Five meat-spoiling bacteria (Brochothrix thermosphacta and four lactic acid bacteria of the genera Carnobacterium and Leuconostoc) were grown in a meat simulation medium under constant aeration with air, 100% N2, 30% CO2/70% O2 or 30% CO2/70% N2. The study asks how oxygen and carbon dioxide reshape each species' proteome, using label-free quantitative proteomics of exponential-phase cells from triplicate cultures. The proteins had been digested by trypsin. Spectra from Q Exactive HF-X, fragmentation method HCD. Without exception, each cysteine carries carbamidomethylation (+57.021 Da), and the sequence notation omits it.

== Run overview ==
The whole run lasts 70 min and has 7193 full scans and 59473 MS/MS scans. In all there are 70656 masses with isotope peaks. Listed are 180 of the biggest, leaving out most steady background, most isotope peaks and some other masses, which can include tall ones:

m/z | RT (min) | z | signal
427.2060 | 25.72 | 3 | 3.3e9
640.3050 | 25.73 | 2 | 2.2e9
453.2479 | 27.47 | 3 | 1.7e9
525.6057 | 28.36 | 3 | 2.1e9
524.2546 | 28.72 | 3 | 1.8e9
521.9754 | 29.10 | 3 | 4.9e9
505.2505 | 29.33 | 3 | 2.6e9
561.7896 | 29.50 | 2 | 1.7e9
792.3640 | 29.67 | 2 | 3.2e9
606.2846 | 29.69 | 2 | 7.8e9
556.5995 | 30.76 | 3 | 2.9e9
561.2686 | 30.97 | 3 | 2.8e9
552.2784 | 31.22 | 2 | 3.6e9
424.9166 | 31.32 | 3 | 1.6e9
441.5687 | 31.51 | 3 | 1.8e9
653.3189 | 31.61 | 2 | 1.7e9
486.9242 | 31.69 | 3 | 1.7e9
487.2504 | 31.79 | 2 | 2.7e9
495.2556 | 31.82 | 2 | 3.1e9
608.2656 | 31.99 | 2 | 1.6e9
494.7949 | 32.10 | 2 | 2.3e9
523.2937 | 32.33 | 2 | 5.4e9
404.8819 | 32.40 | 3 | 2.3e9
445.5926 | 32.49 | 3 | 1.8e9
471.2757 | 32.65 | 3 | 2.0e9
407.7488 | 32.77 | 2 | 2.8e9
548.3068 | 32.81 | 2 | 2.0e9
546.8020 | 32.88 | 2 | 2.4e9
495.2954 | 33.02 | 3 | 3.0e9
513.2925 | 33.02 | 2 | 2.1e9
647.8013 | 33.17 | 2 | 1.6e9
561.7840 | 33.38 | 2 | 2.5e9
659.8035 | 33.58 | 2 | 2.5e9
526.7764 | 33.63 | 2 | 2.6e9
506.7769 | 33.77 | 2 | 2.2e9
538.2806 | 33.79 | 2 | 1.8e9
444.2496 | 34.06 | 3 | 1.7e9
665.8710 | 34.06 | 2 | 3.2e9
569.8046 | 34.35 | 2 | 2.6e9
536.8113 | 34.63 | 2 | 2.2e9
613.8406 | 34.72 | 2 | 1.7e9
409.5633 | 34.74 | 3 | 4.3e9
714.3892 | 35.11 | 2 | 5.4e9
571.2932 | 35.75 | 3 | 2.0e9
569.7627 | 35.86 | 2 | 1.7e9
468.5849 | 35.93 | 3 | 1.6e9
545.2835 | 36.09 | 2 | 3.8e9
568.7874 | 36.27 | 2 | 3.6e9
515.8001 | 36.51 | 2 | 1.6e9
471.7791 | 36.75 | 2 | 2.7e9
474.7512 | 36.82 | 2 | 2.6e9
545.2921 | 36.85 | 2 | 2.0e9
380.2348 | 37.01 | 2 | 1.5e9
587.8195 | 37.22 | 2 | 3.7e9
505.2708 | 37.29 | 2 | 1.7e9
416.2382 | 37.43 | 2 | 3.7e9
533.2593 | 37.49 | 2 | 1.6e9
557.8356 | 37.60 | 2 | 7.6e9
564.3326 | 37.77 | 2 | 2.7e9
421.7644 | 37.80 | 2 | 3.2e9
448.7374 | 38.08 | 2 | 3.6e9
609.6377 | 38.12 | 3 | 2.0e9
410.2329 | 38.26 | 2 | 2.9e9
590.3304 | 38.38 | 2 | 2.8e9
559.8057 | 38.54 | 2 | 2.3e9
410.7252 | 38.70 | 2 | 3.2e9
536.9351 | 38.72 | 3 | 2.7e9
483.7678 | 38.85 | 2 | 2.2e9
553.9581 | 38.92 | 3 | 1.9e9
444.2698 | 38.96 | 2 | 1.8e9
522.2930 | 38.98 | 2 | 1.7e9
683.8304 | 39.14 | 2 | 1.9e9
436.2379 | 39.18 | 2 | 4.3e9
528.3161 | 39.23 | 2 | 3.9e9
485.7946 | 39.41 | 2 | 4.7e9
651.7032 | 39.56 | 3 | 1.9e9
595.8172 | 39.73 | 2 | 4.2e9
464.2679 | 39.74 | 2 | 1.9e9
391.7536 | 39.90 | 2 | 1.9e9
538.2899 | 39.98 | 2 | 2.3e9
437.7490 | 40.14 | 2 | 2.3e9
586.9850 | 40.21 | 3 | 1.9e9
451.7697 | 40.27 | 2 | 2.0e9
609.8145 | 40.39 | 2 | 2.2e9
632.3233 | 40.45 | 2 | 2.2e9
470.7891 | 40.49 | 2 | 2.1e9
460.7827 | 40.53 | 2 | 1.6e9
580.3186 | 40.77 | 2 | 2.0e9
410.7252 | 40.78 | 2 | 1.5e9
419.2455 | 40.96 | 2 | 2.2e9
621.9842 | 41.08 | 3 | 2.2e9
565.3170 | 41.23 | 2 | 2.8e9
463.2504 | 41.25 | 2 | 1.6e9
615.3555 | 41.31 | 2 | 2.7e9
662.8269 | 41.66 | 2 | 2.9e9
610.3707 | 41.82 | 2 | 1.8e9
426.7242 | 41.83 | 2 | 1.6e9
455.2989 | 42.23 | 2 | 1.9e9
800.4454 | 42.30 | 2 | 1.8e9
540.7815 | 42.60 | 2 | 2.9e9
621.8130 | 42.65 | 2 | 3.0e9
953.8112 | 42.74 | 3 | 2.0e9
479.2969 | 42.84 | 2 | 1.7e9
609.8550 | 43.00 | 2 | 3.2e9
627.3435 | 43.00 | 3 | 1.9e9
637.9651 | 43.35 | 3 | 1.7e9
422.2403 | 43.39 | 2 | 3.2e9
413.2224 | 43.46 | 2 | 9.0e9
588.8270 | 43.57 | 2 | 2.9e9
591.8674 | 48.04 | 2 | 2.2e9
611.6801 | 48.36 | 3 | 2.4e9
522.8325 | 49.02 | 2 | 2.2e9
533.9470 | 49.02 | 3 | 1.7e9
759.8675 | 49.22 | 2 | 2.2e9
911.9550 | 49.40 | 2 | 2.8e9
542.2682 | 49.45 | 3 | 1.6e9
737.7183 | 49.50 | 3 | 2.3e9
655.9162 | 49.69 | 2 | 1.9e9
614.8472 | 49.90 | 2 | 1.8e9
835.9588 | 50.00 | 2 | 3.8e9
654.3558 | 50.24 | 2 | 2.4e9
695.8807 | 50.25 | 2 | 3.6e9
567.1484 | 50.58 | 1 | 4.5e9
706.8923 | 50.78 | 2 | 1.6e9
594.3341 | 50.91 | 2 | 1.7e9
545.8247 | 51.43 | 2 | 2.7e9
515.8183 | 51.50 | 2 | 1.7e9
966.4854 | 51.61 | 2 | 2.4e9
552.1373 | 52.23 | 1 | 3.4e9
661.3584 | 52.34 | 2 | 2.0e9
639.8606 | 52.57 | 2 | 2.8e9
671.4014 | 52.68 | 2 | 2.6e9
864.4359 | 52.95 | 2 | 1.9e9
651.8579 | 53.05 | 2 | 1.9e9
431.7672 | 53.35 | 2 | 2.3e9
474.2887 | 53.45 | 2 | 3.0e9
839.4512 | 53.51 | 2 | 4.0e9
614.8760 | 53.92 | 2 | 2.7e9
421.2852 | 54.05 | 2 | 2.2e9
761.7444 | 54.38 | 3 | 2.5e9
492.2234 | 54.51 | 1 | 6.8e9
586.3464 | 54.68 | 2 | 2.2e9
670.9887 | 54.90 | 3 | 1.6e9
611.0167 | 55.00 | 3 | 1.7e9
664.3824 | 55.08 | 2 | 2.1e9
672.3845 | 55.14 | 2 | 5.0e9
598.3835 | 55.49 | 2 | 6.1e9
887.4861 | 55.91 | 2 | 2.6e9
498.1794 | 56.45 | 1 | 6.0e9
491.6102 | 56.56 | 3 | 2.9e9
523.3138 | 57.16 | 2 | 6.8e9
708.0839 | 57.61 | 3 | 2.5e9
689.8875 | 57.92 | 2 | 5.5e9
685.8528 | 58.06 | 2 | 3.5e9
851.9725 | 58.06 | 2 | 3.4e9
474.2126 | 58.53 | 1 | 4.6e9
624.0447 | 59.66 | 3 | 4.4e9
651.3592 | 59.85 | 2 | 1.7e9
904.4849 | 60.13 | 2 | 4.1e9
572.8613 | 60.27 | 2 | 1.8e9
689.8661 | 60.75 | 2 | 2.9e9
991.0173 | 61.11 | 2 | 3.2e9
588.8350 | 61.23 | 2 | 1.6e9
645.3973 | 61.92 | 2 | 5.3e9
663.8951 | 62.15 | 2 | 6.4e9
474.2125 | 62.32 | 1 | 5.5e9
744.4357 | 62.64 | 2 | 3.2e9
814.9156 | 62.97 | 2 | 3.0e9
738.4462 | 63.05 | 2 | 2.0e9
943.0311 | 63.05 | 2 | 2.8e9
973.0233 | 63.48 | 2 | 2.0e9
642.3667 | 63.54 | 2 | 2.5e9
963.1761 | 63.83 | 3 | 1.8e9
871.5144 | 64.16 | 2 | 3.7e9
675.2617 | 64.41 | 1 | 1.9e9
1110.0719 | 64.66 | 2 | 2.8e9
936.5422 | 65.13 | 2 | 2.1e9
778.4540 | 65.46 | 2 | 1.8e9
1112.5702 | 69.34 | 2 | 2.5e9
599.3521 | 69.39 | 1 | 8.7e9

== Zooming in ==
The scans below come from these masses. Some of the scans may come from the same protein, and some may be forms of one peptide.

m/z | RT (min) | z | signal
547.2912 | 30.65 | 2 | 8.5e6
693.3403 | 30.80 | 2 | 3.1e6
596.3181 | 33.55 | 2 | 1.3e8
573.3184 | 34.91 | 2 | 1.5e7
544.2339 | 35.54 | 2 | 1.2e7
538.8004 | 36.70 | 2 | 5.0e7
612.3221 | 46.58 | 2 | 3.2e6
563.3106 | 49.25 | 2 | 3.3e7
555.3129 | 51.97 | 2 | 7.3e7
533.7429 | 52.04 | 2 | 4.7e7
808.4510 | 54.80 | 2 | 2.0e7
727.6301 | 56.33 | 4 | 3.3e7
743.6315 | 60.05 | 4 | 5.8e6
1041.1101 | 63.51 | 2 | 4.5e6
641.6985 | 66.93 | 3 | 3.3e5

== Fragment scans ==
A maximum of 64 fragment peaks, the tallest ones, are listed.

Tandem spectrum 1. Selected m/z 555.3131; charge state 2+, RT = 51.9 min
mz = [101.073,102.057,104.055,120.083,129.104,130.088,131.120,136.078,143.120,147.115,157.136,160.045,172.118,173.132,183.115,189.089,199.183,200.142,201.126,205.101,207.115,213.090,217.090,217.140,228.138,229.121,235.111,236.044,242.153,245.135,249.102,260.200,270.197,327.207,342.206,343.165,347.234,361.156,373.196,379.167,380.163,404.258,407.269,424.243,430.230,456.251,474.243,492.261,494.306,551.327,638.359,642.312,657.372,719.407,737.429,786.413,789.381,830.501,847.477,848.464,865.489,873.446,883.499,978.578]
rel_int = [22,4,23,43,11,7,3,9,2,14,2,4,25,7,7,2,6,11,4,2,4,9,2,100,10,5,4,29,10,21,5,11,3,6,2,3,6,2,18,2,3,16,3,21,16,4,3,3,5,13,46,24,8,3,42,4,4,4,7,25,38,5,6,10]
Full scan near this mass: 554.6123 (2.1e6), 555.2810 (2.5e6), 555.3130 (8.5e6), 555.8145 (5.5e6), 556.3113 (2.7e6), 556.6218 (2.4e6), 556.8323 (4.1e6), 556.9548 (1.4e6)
Fragment assignments:
ion	m/z
immonium Q	101.073
immonium M	104.055
immonium F	120.083
y1-H2O	129.104
y1-NH3	130.088
y1	147.115
internal-SL-CO	173.132
internal-SL-H2O	183.115
internal-QV-CO	200.142
internal-SL	201.126
internal-FG	205.101
internal-SF-CO	207.115
a2	217.140
internal-QV	228.138
internal-SF	235.111
internal-LQ	242.153
b2	245.135
y2	260.200
y3	347.234
b3	373.196
internal-SFGS	379.167
y4	404.258
y8-H2O^2	424.243
y5	551.327
y6	638.359
y7	737.429
y8-H2O	847.477
y8-NH3	848.464
y8	865.489
y9	978.578
Rank 1: MLQVSFGSLK
Conf.: 0.99
Runners-up: none in contention

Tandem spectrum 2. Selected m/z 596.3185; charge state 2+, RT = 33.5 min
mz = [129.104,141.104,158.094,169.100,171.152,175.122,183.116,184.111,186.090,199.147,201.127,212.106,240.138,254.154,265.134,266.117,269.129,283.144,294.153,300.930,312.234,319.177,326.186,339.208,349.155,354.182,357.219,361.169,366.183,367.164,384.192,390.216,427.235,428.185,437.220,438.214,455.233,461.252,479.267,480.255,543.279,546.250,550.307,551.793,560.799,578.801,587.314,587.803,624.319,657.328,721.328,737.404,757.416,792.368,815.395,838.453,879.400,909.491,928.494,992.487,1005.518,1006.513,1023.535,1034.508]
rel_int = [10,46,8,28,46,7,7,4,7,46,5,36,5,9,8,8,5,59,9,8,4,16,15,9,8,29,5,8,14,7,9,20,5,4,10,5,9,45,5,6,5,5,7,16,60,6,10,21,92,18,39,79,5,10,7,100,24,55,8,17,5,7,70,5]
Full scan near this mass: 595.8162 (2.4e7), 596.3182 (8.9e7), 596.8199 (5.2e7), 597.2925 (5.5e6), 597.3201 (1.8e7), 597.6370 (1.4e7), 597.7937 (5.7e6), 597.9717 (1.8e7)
Fragment assignments:
ion	m/z
a2	141.104
y1-NH3	158.094
b2	169.100
y1	175.122
internal-PN-CO	184.111
internal-NA	186.090
internal-PN	212.106
b3-H2O	265.134
b3-NH3	266.117
b3	283.144
y3	319.177
a4	326.186
b4	354.182
internal-PNAT	384.192
y4	390.216
a5	427.235
b5-H2O	437.220
b5	455.233
y5	461.252
b6-H2O	550.307
y11-H2O^2	551.793
y11^2	560.799
parent-H2O^2	587.314
parent-NH3^2	587.803
y6	624.319
y7	737.404
y8	838.453
y9	909.491
y10-H2O	1005.518
y10-NH3	1006.513
y10	1023.535
Rank 1: APNATLYAAGSR
Conf.: 0.99
Runners-up: none in contention
Likely also present: VVISAPASGDM[+15.9949]K [z=2] - b2 199.147, y2 294.153, b3 312.234, y7 721.328, y8 792.368, y9 879.400, y10 992.487

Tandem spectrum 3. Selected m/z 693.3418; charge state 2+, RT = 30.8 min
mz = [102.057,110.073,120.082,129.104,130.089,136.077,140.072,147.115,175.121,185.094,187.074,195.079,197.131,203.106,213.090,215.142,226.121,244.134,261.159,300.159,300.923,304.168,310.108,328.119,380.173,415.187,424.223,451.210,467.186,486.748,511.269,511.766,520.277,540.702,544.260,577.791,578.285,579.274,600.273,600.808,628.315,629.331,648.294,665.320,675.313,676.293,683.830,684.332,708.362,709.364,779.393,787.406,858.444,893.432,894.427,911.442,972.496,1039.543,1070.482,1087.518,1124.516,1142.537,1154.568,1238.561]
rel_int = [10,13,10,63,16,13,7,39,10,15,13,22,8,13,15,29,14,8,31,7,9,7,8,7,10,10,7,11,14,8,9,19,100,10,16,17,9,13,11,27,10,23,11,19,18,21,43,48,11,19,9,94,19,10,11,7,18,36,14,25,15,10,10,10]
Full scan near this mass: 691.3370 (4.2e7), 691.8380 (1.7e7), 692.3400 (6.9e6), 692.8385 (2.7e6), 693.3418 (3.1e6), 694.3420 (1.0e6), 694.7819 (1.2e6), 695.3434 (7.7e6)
Fragment assignments:
ion	m/z
a1	102.057
immonium F	120.082
y1-H2O	129.104
y1-NH3	130.089
immonium Y	136.077
y1	147.115
a2	203.106
b2-H2O	213.090
y2-NH3	244.134
y2	261.159
b3-H2O	328.119
internal-TDPT	415.187
y3	424.223
y8-H2O^2	511.269
y8-NH3^2	511.766
y8^2	520.277
y9^2	577.791
y10^2	628.315
parent-H2O^2	683.830
parent-H2O^2 isotope	684.332
internal-PTNRFY	779.393
y8	1039.543
b9	1124.516
y9	1154.568
b10	1238.561
Rank 1: ETDPTNRFYNK via the M+1 peak
Conf.: 0.99
Runners-up: none in contention

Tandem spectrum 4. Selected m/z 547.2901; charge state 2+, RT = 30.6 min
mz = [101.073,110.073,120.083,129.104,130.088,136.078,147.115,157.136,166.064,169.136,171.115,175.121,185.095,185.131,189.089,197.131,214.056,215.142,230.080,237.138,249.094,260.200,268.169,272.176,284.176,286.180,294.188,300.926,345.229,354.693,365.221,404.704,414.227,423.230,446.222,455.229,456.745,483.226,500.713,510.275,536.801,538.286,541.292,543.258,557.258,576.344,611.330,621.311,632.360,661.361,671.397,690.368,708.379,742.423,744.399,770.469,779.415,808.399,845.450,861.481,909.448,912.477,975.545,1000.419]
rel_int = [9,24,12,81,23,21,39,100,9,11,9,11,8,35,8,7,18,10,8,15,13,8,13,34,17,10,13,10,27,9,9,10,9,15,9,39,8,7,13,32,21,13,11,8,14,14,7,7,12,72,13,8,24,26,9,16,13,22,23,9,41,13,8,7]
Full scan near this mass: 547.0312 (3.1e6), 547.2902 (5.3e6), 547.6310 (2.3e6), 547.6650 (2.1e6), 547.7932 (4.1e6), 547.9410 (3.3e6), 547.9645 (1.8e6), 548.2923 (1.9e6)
Fragment assignments:
ion	m/z
immonium Q	101.073
y1-H2O	129.104
y1-NH3	130.088
y1	147.115
a2	157.136
b2	185.131
y2	260.200
b3-H2O	268.169
b3	286.180
y7^2	404.704
y8-CH4SO^2	423.230
y8-H2O^2	446.222
y8^2	455.229
parent-H2O^2	538.286
y6	661.361
y7-CH4SO	744.399
y7	808.399
y8-CH4SO	845.450
y8	909.448
Rank 1: AITM[+15.9949]N[+0.9840]GTQLK
Conf.: 0.95
Runners-up: none in contention

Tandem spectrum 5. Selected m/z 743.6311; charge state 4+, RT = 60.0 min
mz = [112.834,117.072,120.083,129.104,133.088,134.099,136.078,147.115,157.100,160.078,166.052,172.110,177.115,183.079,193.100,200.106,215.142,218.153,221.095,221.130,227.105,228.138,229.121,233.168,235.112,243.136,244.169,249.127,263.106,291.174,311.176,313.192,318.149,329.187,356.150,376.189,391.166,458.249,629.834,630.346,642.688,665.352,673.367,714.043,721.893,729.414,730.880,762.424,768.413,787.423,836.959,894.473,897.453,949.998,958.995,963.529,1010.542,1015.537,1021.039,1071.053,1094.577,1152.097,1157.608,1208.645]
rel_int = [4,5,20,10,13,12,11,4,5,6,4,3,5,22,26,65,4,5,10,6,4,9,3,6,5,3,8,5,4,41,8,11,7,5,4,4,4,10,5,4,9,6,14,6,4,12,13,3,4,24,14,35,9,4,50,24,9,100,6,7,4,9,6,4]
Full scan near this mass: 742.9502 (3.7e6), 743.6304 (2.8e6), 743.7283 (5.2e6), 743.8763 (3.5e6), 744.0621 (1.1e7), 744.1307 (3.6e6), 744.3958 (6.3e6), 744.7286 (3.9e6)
Fragment assignments:
ion	m/z
immonium F	120.083
y1-H2O	129.104
immonium Y	136.078
y1	147.115
a2	193.100
b2	221.095
y2	244.169
b4-H2O	391.166
y16^3	642.688
y12^2	729.414
y6	762.424
y16^2	963.529
y17^2	1021.039
y18^2	1094.577
y19^2	1152.097
y20^2	1208.645
Rank 1: GYSTFLDFDPEELPEKDLLEFNKPK
Conf.: 0.90
Runners-up: none in contention

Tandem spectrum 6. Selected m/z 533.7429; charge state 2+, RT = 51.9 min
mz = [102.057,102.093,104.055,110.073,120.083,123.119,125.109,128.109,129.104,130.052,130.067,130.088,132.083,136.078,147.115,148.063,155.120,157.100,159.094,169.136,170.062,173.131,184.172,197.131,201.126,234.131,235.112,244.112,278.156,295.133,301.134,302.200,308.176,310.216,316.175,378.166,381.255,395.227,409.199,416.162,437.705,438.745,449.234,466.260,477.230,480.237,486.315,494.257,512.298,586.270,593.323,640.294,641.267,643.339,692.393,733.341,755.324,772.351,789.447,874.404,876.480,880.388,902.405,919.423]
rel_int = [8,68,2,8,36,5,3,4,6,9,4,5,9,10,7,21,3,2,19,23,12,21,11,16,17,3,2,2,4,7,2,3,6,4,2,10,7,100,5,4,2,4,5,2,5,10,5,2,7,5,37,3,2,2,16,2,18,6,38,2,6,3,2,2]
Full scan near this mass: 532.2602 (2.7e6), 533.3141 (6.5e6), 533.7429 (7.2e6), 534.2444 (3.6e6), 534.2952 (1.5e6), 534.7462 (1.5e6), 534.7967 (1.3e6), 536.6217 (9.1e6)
Fragment assignments:
ion	m/z
immonium E	102.057
immonium H	110.073
immonium F	120.083
y1-H2O	130.052
immonium Y	136.078
y1	148.063
immonium W	159.094
b2	244.112
y2	295.133
a4	466.260
b4	494.257
b6	772.351
y7	880.388
b7	919.423
Rank 1: WGLHYDFE
Conf.: 0.99
Runners-up: none in contention

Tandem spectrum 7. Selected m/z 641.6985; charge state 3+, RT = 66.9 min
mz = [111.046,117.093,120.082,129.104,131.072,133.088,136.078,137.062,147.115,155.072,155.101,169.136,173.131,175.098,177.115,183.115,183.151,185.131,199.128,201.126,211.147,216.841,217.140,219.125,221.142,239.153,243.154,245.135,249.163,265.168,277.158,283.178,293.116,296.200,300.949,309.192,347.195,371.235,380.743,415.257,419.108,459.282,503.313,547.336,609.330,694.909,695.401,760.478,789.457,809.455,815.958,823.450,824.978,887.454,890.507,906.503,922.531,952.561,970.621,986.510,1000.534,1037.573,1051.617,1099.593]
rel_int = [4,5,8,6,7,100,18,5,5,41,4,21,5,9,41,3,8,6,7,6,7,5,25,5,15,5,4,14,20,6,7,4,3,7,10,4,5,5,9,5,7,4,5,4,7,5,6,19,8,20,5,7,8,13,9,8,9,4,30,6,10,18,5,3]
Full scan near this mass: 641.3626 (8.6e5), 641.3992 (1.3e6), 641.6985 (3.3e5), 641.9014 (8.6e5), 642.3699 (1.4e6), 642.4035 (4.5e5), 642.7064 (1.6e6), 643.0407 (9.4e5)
Fragment assignments:
ion	m/z
immonium F	120.082
y1-H2O	129.104
y1	147.115
y5	609.330
y7	809.455
b8	887.454
y8	922.531
b9	1000.534
Rank 1: KTSLIDNDLISIFDSLK via the M+1 peak
Conf.: 0.70
Runners-up: none in contention

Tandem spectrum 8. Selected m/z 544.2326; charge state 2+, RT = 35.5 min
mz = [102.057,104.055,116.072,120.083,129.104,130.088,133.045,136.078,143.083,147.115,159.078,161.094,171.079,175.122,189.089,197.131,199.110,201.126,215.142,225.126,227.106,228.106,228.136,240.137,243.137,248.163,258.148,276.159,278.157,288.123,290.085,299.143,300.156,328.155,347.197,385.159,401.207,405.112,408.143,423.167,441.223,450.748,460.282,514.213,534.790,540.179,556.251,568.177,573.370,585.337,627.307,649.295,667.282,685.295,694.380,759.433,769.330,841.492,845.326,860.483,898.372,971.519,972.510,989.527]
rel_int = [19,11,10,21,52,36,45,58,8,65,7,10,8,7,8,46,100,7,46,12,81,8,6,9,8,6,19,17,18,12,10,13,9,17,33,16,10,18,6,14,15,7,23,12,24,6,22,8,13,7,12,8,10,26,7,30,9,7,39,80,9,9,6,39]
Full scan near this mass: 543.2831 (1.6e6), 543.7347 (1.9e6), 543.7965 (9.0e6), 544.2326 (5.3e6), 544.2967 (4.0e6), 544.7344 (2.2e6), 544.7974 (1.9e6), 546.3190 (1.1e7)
Fragment assignments:
ion	m/z
a1	102.057
immonium M	104.055
y1-H2O	129.104
y1-NH3	130.088
immonium C(cam)	133.045
immonium Y	136.078
y1	147.115
a2	215.142
b2-H2O	225.126
b2	243.137
y2	278.157
b3-H2O	385.159
internal-CED	405.112
internal-EDY	408.143
y6^2	423.167
y3	441.223
y4	556.251
internal-CEDY	568.177
y5-H2O	667.282
y5	685.295
y6	845.326
Rank 1: ELCEDYMK
Conf.: 0.99
Runners-up: none in contention

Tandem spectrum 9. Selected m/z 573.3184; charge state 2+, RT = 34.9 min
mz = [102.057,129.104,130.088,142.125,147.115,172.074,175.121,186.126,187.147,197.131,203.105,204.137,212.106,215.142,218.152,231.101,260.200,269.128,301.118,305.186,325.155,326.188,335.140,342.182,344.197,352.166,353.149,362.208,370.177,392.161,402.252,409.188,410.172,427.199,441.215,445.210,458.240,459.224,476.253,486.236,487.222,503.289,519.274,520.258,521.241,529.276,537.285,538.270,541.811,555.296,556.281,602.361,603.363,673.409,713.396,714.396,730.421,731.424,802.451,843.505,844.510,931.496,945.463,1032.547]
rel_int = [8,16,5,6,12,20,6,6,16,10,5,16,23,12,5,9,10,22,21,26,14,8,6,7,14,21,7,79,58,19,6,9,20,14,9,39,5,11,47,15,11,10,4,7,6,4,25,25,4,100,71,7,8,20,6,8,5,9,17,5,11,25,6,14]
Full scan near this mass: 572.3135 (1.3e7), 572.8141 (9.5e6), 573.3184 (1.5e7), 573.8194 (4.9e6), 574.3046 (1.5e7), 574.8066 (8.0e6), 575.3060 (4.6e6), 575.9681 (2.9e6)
Fragment assignments:
ion	m/z
immonium E	102.057
y1	175.121
a2	187.147
b2-H2O	197.131
b2	215.142
y3	402.252
y6	673.409
y7	802.451
y8	931.496
y9	1032.547
Rank 1: ITEETGIQVR
Conf.: 0.90
Runners-up: none in contention
Likely also present: NGEIQVGEVAK [z=2] - y1 147.115, b2 172.074, y2 218.152, b3 301.118, y5 503.289, y6 602.361, y7 730.421, y8 843.505

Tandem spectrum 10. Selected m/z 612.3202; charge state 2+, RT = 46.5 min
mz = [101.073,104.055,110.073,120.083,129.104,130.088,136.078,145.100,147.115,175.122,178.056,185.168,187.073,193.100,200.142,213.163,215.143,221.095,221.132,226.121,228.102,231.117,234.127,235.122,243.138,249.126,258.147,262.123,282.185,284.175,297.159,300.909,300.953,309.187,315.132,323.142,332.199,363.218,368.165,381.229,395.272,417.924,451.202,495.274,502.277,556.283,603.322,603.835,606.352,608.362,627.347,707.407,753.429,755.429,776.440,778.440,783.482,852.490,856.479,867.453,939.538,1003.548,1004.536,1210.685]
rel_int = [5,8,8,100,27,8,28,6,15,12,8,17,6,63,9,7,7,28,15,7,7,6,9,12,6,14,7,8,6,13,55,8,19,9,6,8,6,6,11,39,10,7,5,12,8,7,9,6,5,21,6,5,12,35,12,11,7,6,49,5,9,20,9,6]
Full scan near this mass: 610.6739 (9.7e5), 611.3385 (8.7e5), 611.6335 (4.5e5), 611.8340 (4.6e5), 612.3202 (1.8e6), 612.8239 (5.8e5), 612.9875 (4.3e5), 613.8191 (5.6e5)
Fragment assignments:
ion	m/z
immonium H	110.073
immonium F	120.083
y1-H2O	129.104
y1-NH3	130.088
immonium Y	136.078
y1	147.115
a2	193.100
b2	221.095
internal-FT-CO	221.132
internal-FT-H2O	231.117
internal-PH	235.122
internal-FT	249.126
y2	284.175
y3-H2O	363.218
b3	368.165
y3	381.229
b4-H2O	451.202
y4	495.274
y8^2	502.277
parent-H2O^2	603.322
y5	608.362
y6	755.429
y7	856.479
y8	1003.548
Rank 1: GYFTFINPHK
Conf.: 0.99
Runners-up: none in contention

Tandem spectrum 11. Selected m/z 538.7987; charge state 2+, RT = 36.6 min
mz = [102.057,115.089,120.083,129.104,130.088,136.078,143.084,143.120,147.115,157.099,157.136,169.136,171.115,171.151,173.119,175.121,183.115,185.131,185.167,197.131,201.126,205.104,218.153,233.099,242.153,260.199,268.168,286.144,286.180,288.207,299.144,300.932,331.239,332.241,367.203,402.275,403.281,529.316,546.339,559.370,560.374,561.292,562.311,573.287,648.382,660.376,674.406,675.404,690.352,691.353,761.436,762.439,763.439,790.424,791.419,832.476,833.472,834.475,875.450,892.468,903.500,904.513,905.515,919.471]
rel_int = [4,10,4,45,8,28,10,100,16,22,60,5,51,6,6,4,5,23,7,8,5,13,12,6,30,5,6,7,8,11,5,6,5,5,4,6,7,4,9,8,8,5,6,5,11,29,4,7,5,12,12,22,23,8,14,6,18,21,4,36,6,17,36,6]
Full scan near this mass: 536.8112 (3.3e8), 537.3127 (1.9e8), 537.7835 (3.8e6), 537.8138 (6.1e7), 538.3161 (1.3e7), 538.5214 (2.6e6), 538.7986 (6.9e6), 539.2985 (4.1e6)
Against scan 4, the neutral mass is about 16.98 Da lighter. Recurring here: scan 4's b2, b3, y1 and y2. Moved by the same mass: scan 4's y7 to 791.419, y8 to 892.468.
Fragment assignments:
ion	m/z
y1-H2O	129.104
y1-NH3	130.088
y1	147.115
a2	157.136
b2	185.131
y2	260.199
b3-H2O	268.168
b3	286.180
y6	660.376
y7	791.419
y8-NH3	875.450
y8	892.468
Rank 1: AITMNGTQLK
Conf.: 0.99
Runners-up: none in contention

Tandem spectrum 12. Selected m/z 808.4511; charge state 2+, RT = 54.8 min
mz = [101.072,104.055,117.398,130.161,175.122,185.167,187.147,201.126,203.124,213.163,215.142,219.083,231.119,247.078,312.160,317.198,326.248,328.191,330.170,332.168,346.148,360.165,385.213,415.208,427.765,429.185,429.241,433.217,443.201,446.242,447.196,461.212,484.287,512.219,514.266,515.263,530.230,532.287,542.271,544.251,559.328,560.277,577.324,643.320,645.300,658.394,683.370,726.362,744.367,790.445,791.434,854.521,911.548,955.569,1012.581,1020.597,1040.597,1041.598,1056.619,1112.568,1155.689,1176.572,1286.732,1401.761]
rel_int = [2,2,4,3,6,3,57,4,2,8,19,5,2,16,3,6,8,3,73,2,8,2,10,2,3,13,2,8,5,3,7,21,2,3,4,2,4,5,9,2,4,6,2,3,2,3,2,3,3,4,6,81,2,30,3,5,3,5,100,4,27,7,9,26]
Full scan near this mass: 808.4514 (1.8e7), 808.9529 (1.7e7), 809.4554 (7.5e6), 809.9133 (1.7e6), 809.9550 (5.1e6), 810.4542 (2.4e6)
Fragment assignments:
ion	m/z
immonium M	104.055
y1	175.122
internal-VL-CO	185.167
a2	187.147
internal-VT	201.126
internal-MV-CO	203.124
internal-VL	213.163
b2	215.142
internal-DM-CO	219.083
internal-MV	231.119
internal-DM	247.078
b3-H2O	312.160
y3	317.198
b3	330.170
internal-MVT	332.168
internal-DMV	346.148
internal-IDM	360.165
internal-LEAA	385.213
y8^2	427.765
a4	433.217
b4-H2O	443.201
y4	446.242
internal-DMVT	447.196
b4	461.212
a5	532.287
b5-H2O	542.271
y5	559.328
b5	560.277
b6-H2O	643.320
y6	658.394
b7-H2O	744.367
y8	854.521
y9	955.569
y10	1056.619
y11	1155.689
y12	1286.732
y13	1401.761
Rank 1: TIDMVTTPVVLEAAR
Conf.: 0.99
Runners-up: none in contention

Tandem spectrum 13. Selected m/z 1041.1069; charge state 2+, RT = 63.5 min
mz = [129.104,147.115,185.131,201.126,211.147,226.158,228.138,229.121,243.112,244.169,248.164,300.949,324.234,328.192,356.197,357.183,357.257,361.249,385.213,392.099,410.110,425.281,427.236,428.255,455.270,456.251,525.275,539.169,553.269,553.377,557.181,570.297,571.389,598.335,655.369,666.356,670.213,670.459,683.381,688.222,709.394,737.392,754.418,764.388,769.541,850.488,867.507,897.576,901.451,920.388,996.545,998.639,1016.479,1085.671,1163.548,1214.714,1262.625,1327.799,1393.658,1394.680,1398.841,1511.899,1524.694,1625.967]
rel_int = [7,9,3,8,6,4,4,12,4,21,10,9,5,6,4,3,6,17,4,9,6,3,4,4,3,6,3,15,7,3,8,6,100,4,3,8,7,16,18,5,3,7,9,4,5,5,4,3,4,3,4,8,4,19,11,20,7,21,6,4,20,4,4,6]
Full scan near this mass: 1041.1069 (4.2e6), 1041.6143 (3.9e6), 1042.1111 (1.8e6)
Fragment assignments:
ion	m/z
y1-H2O	129.104
y1	147.115
internal-LA	185.131
a2	201.126
internal-PI	211.147
internal-NL	228.138
b2	229.121
internal-GAN	243.112
y2	248.164
internal-PIL	324.234
b3	328.192
internal-GANL	356.197
y3	361.249
b4	385.213
internal-PILT	425.281
a5	428.255
b5	456.251
b6-NH3	553.269
y5-H2O	553.377
b6	570.297
y5	571.389
b7-NH3	666.356
y6	670.459
b7	683.381
b8-NH3	737.392
b8	754.418
b9	867.507
b10	996.545
y9	998.639
y10	1085.671
y11	1214.714
y12	1327.799
y13	1398.841
y15	1625.967
Rank 1: DLVGANLALESTQVVPILTK
Conf.: 0.99
Runners-up: none in contention

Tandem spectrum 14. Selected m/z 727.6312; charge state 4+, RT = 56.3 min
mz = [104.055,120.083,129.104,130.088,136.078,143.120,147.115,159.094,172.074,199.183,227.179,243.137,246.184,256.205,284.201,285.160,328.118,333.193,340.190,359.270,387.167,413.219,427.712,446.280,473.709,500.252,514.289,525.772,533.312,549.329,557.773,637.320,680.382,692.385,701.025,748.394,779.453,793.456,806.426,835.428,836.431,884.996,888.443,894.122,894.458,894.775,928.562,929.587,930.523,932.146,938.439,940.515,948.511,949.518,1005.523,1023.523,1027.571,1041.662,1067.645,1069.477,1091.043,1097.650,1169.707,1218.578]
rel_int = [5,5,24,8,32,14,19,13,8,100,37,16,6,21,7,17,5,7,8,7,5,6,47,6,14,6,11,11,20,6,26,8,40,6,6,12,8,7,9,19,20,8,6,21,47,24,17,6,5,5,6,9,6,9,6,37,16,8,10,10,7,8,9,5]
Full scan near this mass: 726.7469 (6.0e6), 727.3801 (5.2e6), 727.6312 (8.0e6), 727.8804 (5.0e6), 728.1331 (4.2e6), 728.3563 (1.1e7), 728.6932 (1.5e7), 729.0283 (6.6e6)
Fragment assignments:
ion	m/z
immonium M	104.055
immonium F	120.083
y1-H2O	129.104
y1-NH3	130.088
y1	147.115
a2	199.183
b2	227.179
y2	246.184
internal-PLE	340.190
y3	359.270
internal-SANN	387.167
internal-ANNI	413.219
y9^2	514.289
y7	793.456
y14^2	806.426
y8	930.523
y9	1027.571
y19^2	1091.043
Rank 1: LLSANNIHSVDMPLEMNPHTAFDLVK via the M+1 peak
Conf.: 0.85
Runners-up: none in contention

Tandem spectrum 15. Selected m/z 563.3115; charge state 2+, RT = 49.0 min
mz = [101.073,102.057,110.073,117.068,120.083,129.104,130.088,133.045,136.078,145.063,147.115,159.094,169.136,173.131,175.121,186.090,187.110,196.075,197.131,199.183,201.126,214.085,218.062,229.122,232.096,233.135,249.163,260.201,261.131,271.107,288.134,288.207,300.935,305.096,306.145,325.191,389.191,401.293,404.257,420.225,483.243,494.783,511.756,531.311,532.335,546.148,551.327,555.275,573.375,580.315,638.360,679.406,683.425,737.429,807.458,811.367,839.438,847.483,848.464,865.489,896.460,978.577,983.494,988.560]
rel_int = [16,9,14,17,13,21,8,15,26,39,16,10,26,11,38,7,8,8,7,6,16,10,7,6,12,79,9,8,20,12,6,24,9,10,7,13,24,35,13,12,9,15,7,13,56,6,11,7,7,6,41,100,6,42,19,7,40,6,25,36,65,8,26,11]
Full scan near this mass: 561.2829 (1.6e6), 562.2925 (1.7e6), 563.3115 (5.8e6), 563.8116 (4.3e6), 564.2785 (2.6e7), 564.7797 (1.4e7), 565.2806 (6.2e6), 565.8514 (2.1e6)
Against scan 1, this peptide measures about 16.00 Da heavier. Recurring here: scan 1's y1, y2, y4, y5, y6, y7, y8 and y9. Shifted by that mass: scan 1's b2 to 261.131, b3 to 389.191.
Fragment assignments:
ion	m/z
immonium Q	101.073
immonium F	120.083
y1-H2O	129.104
y1-NH3	130.088
y1	147.115
b2-CH4SO	197.131
a2	233.135
y2	260.201
b2	261.131
b3-CH4SO	325.191
b3	389.191
y4	404.257
parent-CH4SO^2	531.311
y5	551.327
y6	638.360
y7	737.429
y8-H2O	847.483
y8-NH3	848.464
y8	865.489
y9	978.577
Rank 1: M[+15.9949]LQVSFGSLK
Conf.: 0.99
Runners-up: none in contention
Likely also present: SGSGCFMLIR [z=2] - b2 145.063, y1 175.121, b3 232.096, y2 288.207, y3 401.293, y4 532.335, y5 679.406, y6 839.438, y7 896.460, y8 983.494

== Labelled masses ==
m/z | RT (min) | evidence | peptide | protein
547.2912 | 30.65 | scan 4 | AITM[+15.9949]N[+0.9840]GTQLK | Oxidoreductase (A0A2R7ZYM4)
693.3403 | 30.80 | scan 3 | ETDPTNRFYNK via the M+1 peak | Oxidoreductase (A0A2R7ZYM4)
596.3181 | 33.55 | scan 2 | APNATLYAAGSR | Oxidoreductase (A0A2R7ZYM4)
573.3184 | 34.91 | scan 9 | ITEETGIQVR | Transcription antiterminator BglG (A0A7Z8G743)
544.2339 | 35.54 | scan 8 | ELCEDYMK | Transcription antiterminator BglG (A0A7Z8G743)
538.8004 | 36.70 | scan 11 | AITMNGTQLK | Oxidoreductase (A0A2R7ZYM4)
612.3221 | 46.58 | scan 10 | GYFTFINPHK | Transcription antiterminator BglG (A0A7Z8G743)
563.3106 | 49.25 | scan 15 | M[+15.9949]LQVSFGSLK | Oxidoreductase (A0A2R7ZYM4)
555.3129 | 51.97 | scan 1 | MLQVSFGSLK | Oxidoreductase (A0A2R7ZYM4)
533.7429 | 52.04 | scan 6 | WGLHYDFE | Oxidoreductase (A0A2R7ZYM4)
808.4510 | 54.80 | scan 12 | TIDMVTTPVVLEAAR | Transcription antiterminator BglG (A0A7Z8G743)
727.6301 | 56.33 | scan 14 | LLSANNIHSVDMPLEMNPHTAFDLVK via the M+1 peak | Transcription antiterminator BglG (A0A7Z8G743)
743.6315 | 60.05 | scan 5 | GYSTFLDFDPEELPEKDLLEFNKPK | Transcription antiterminator BglG (A0A7Z8G743)
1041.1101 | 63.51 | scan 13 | DLVGANLALESTQVVPILTK | Transcription antiterminator BglG (A0A7Z8G743)
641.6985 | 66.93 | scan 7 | KTSLIDNDLISIFDSLK via the M+1 peak (uncertain) | Transcription antiterminator BglG (A0A7Z8G743), if the peptide is right

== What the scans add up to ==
- Scans 1, 2, 3, 4, 6, 11 and 15: 5 peptides of Oxidoreductase (CKN69_01515, A0A2R7ZYM4). These scans cover residues 24-35, 96-105, 147-167 and 315-322 of its 322 residues.
- Scans 5, 8, 9, 10, 12, 13 and 14: 7 peptides of Transcription antiterminator BglG (CKN69_00585, A0A7Z8G743). These scans cover residues 604-629, 657-681, 702-726 and 813-850 of its 945 residues. Scan 7 may belong here too.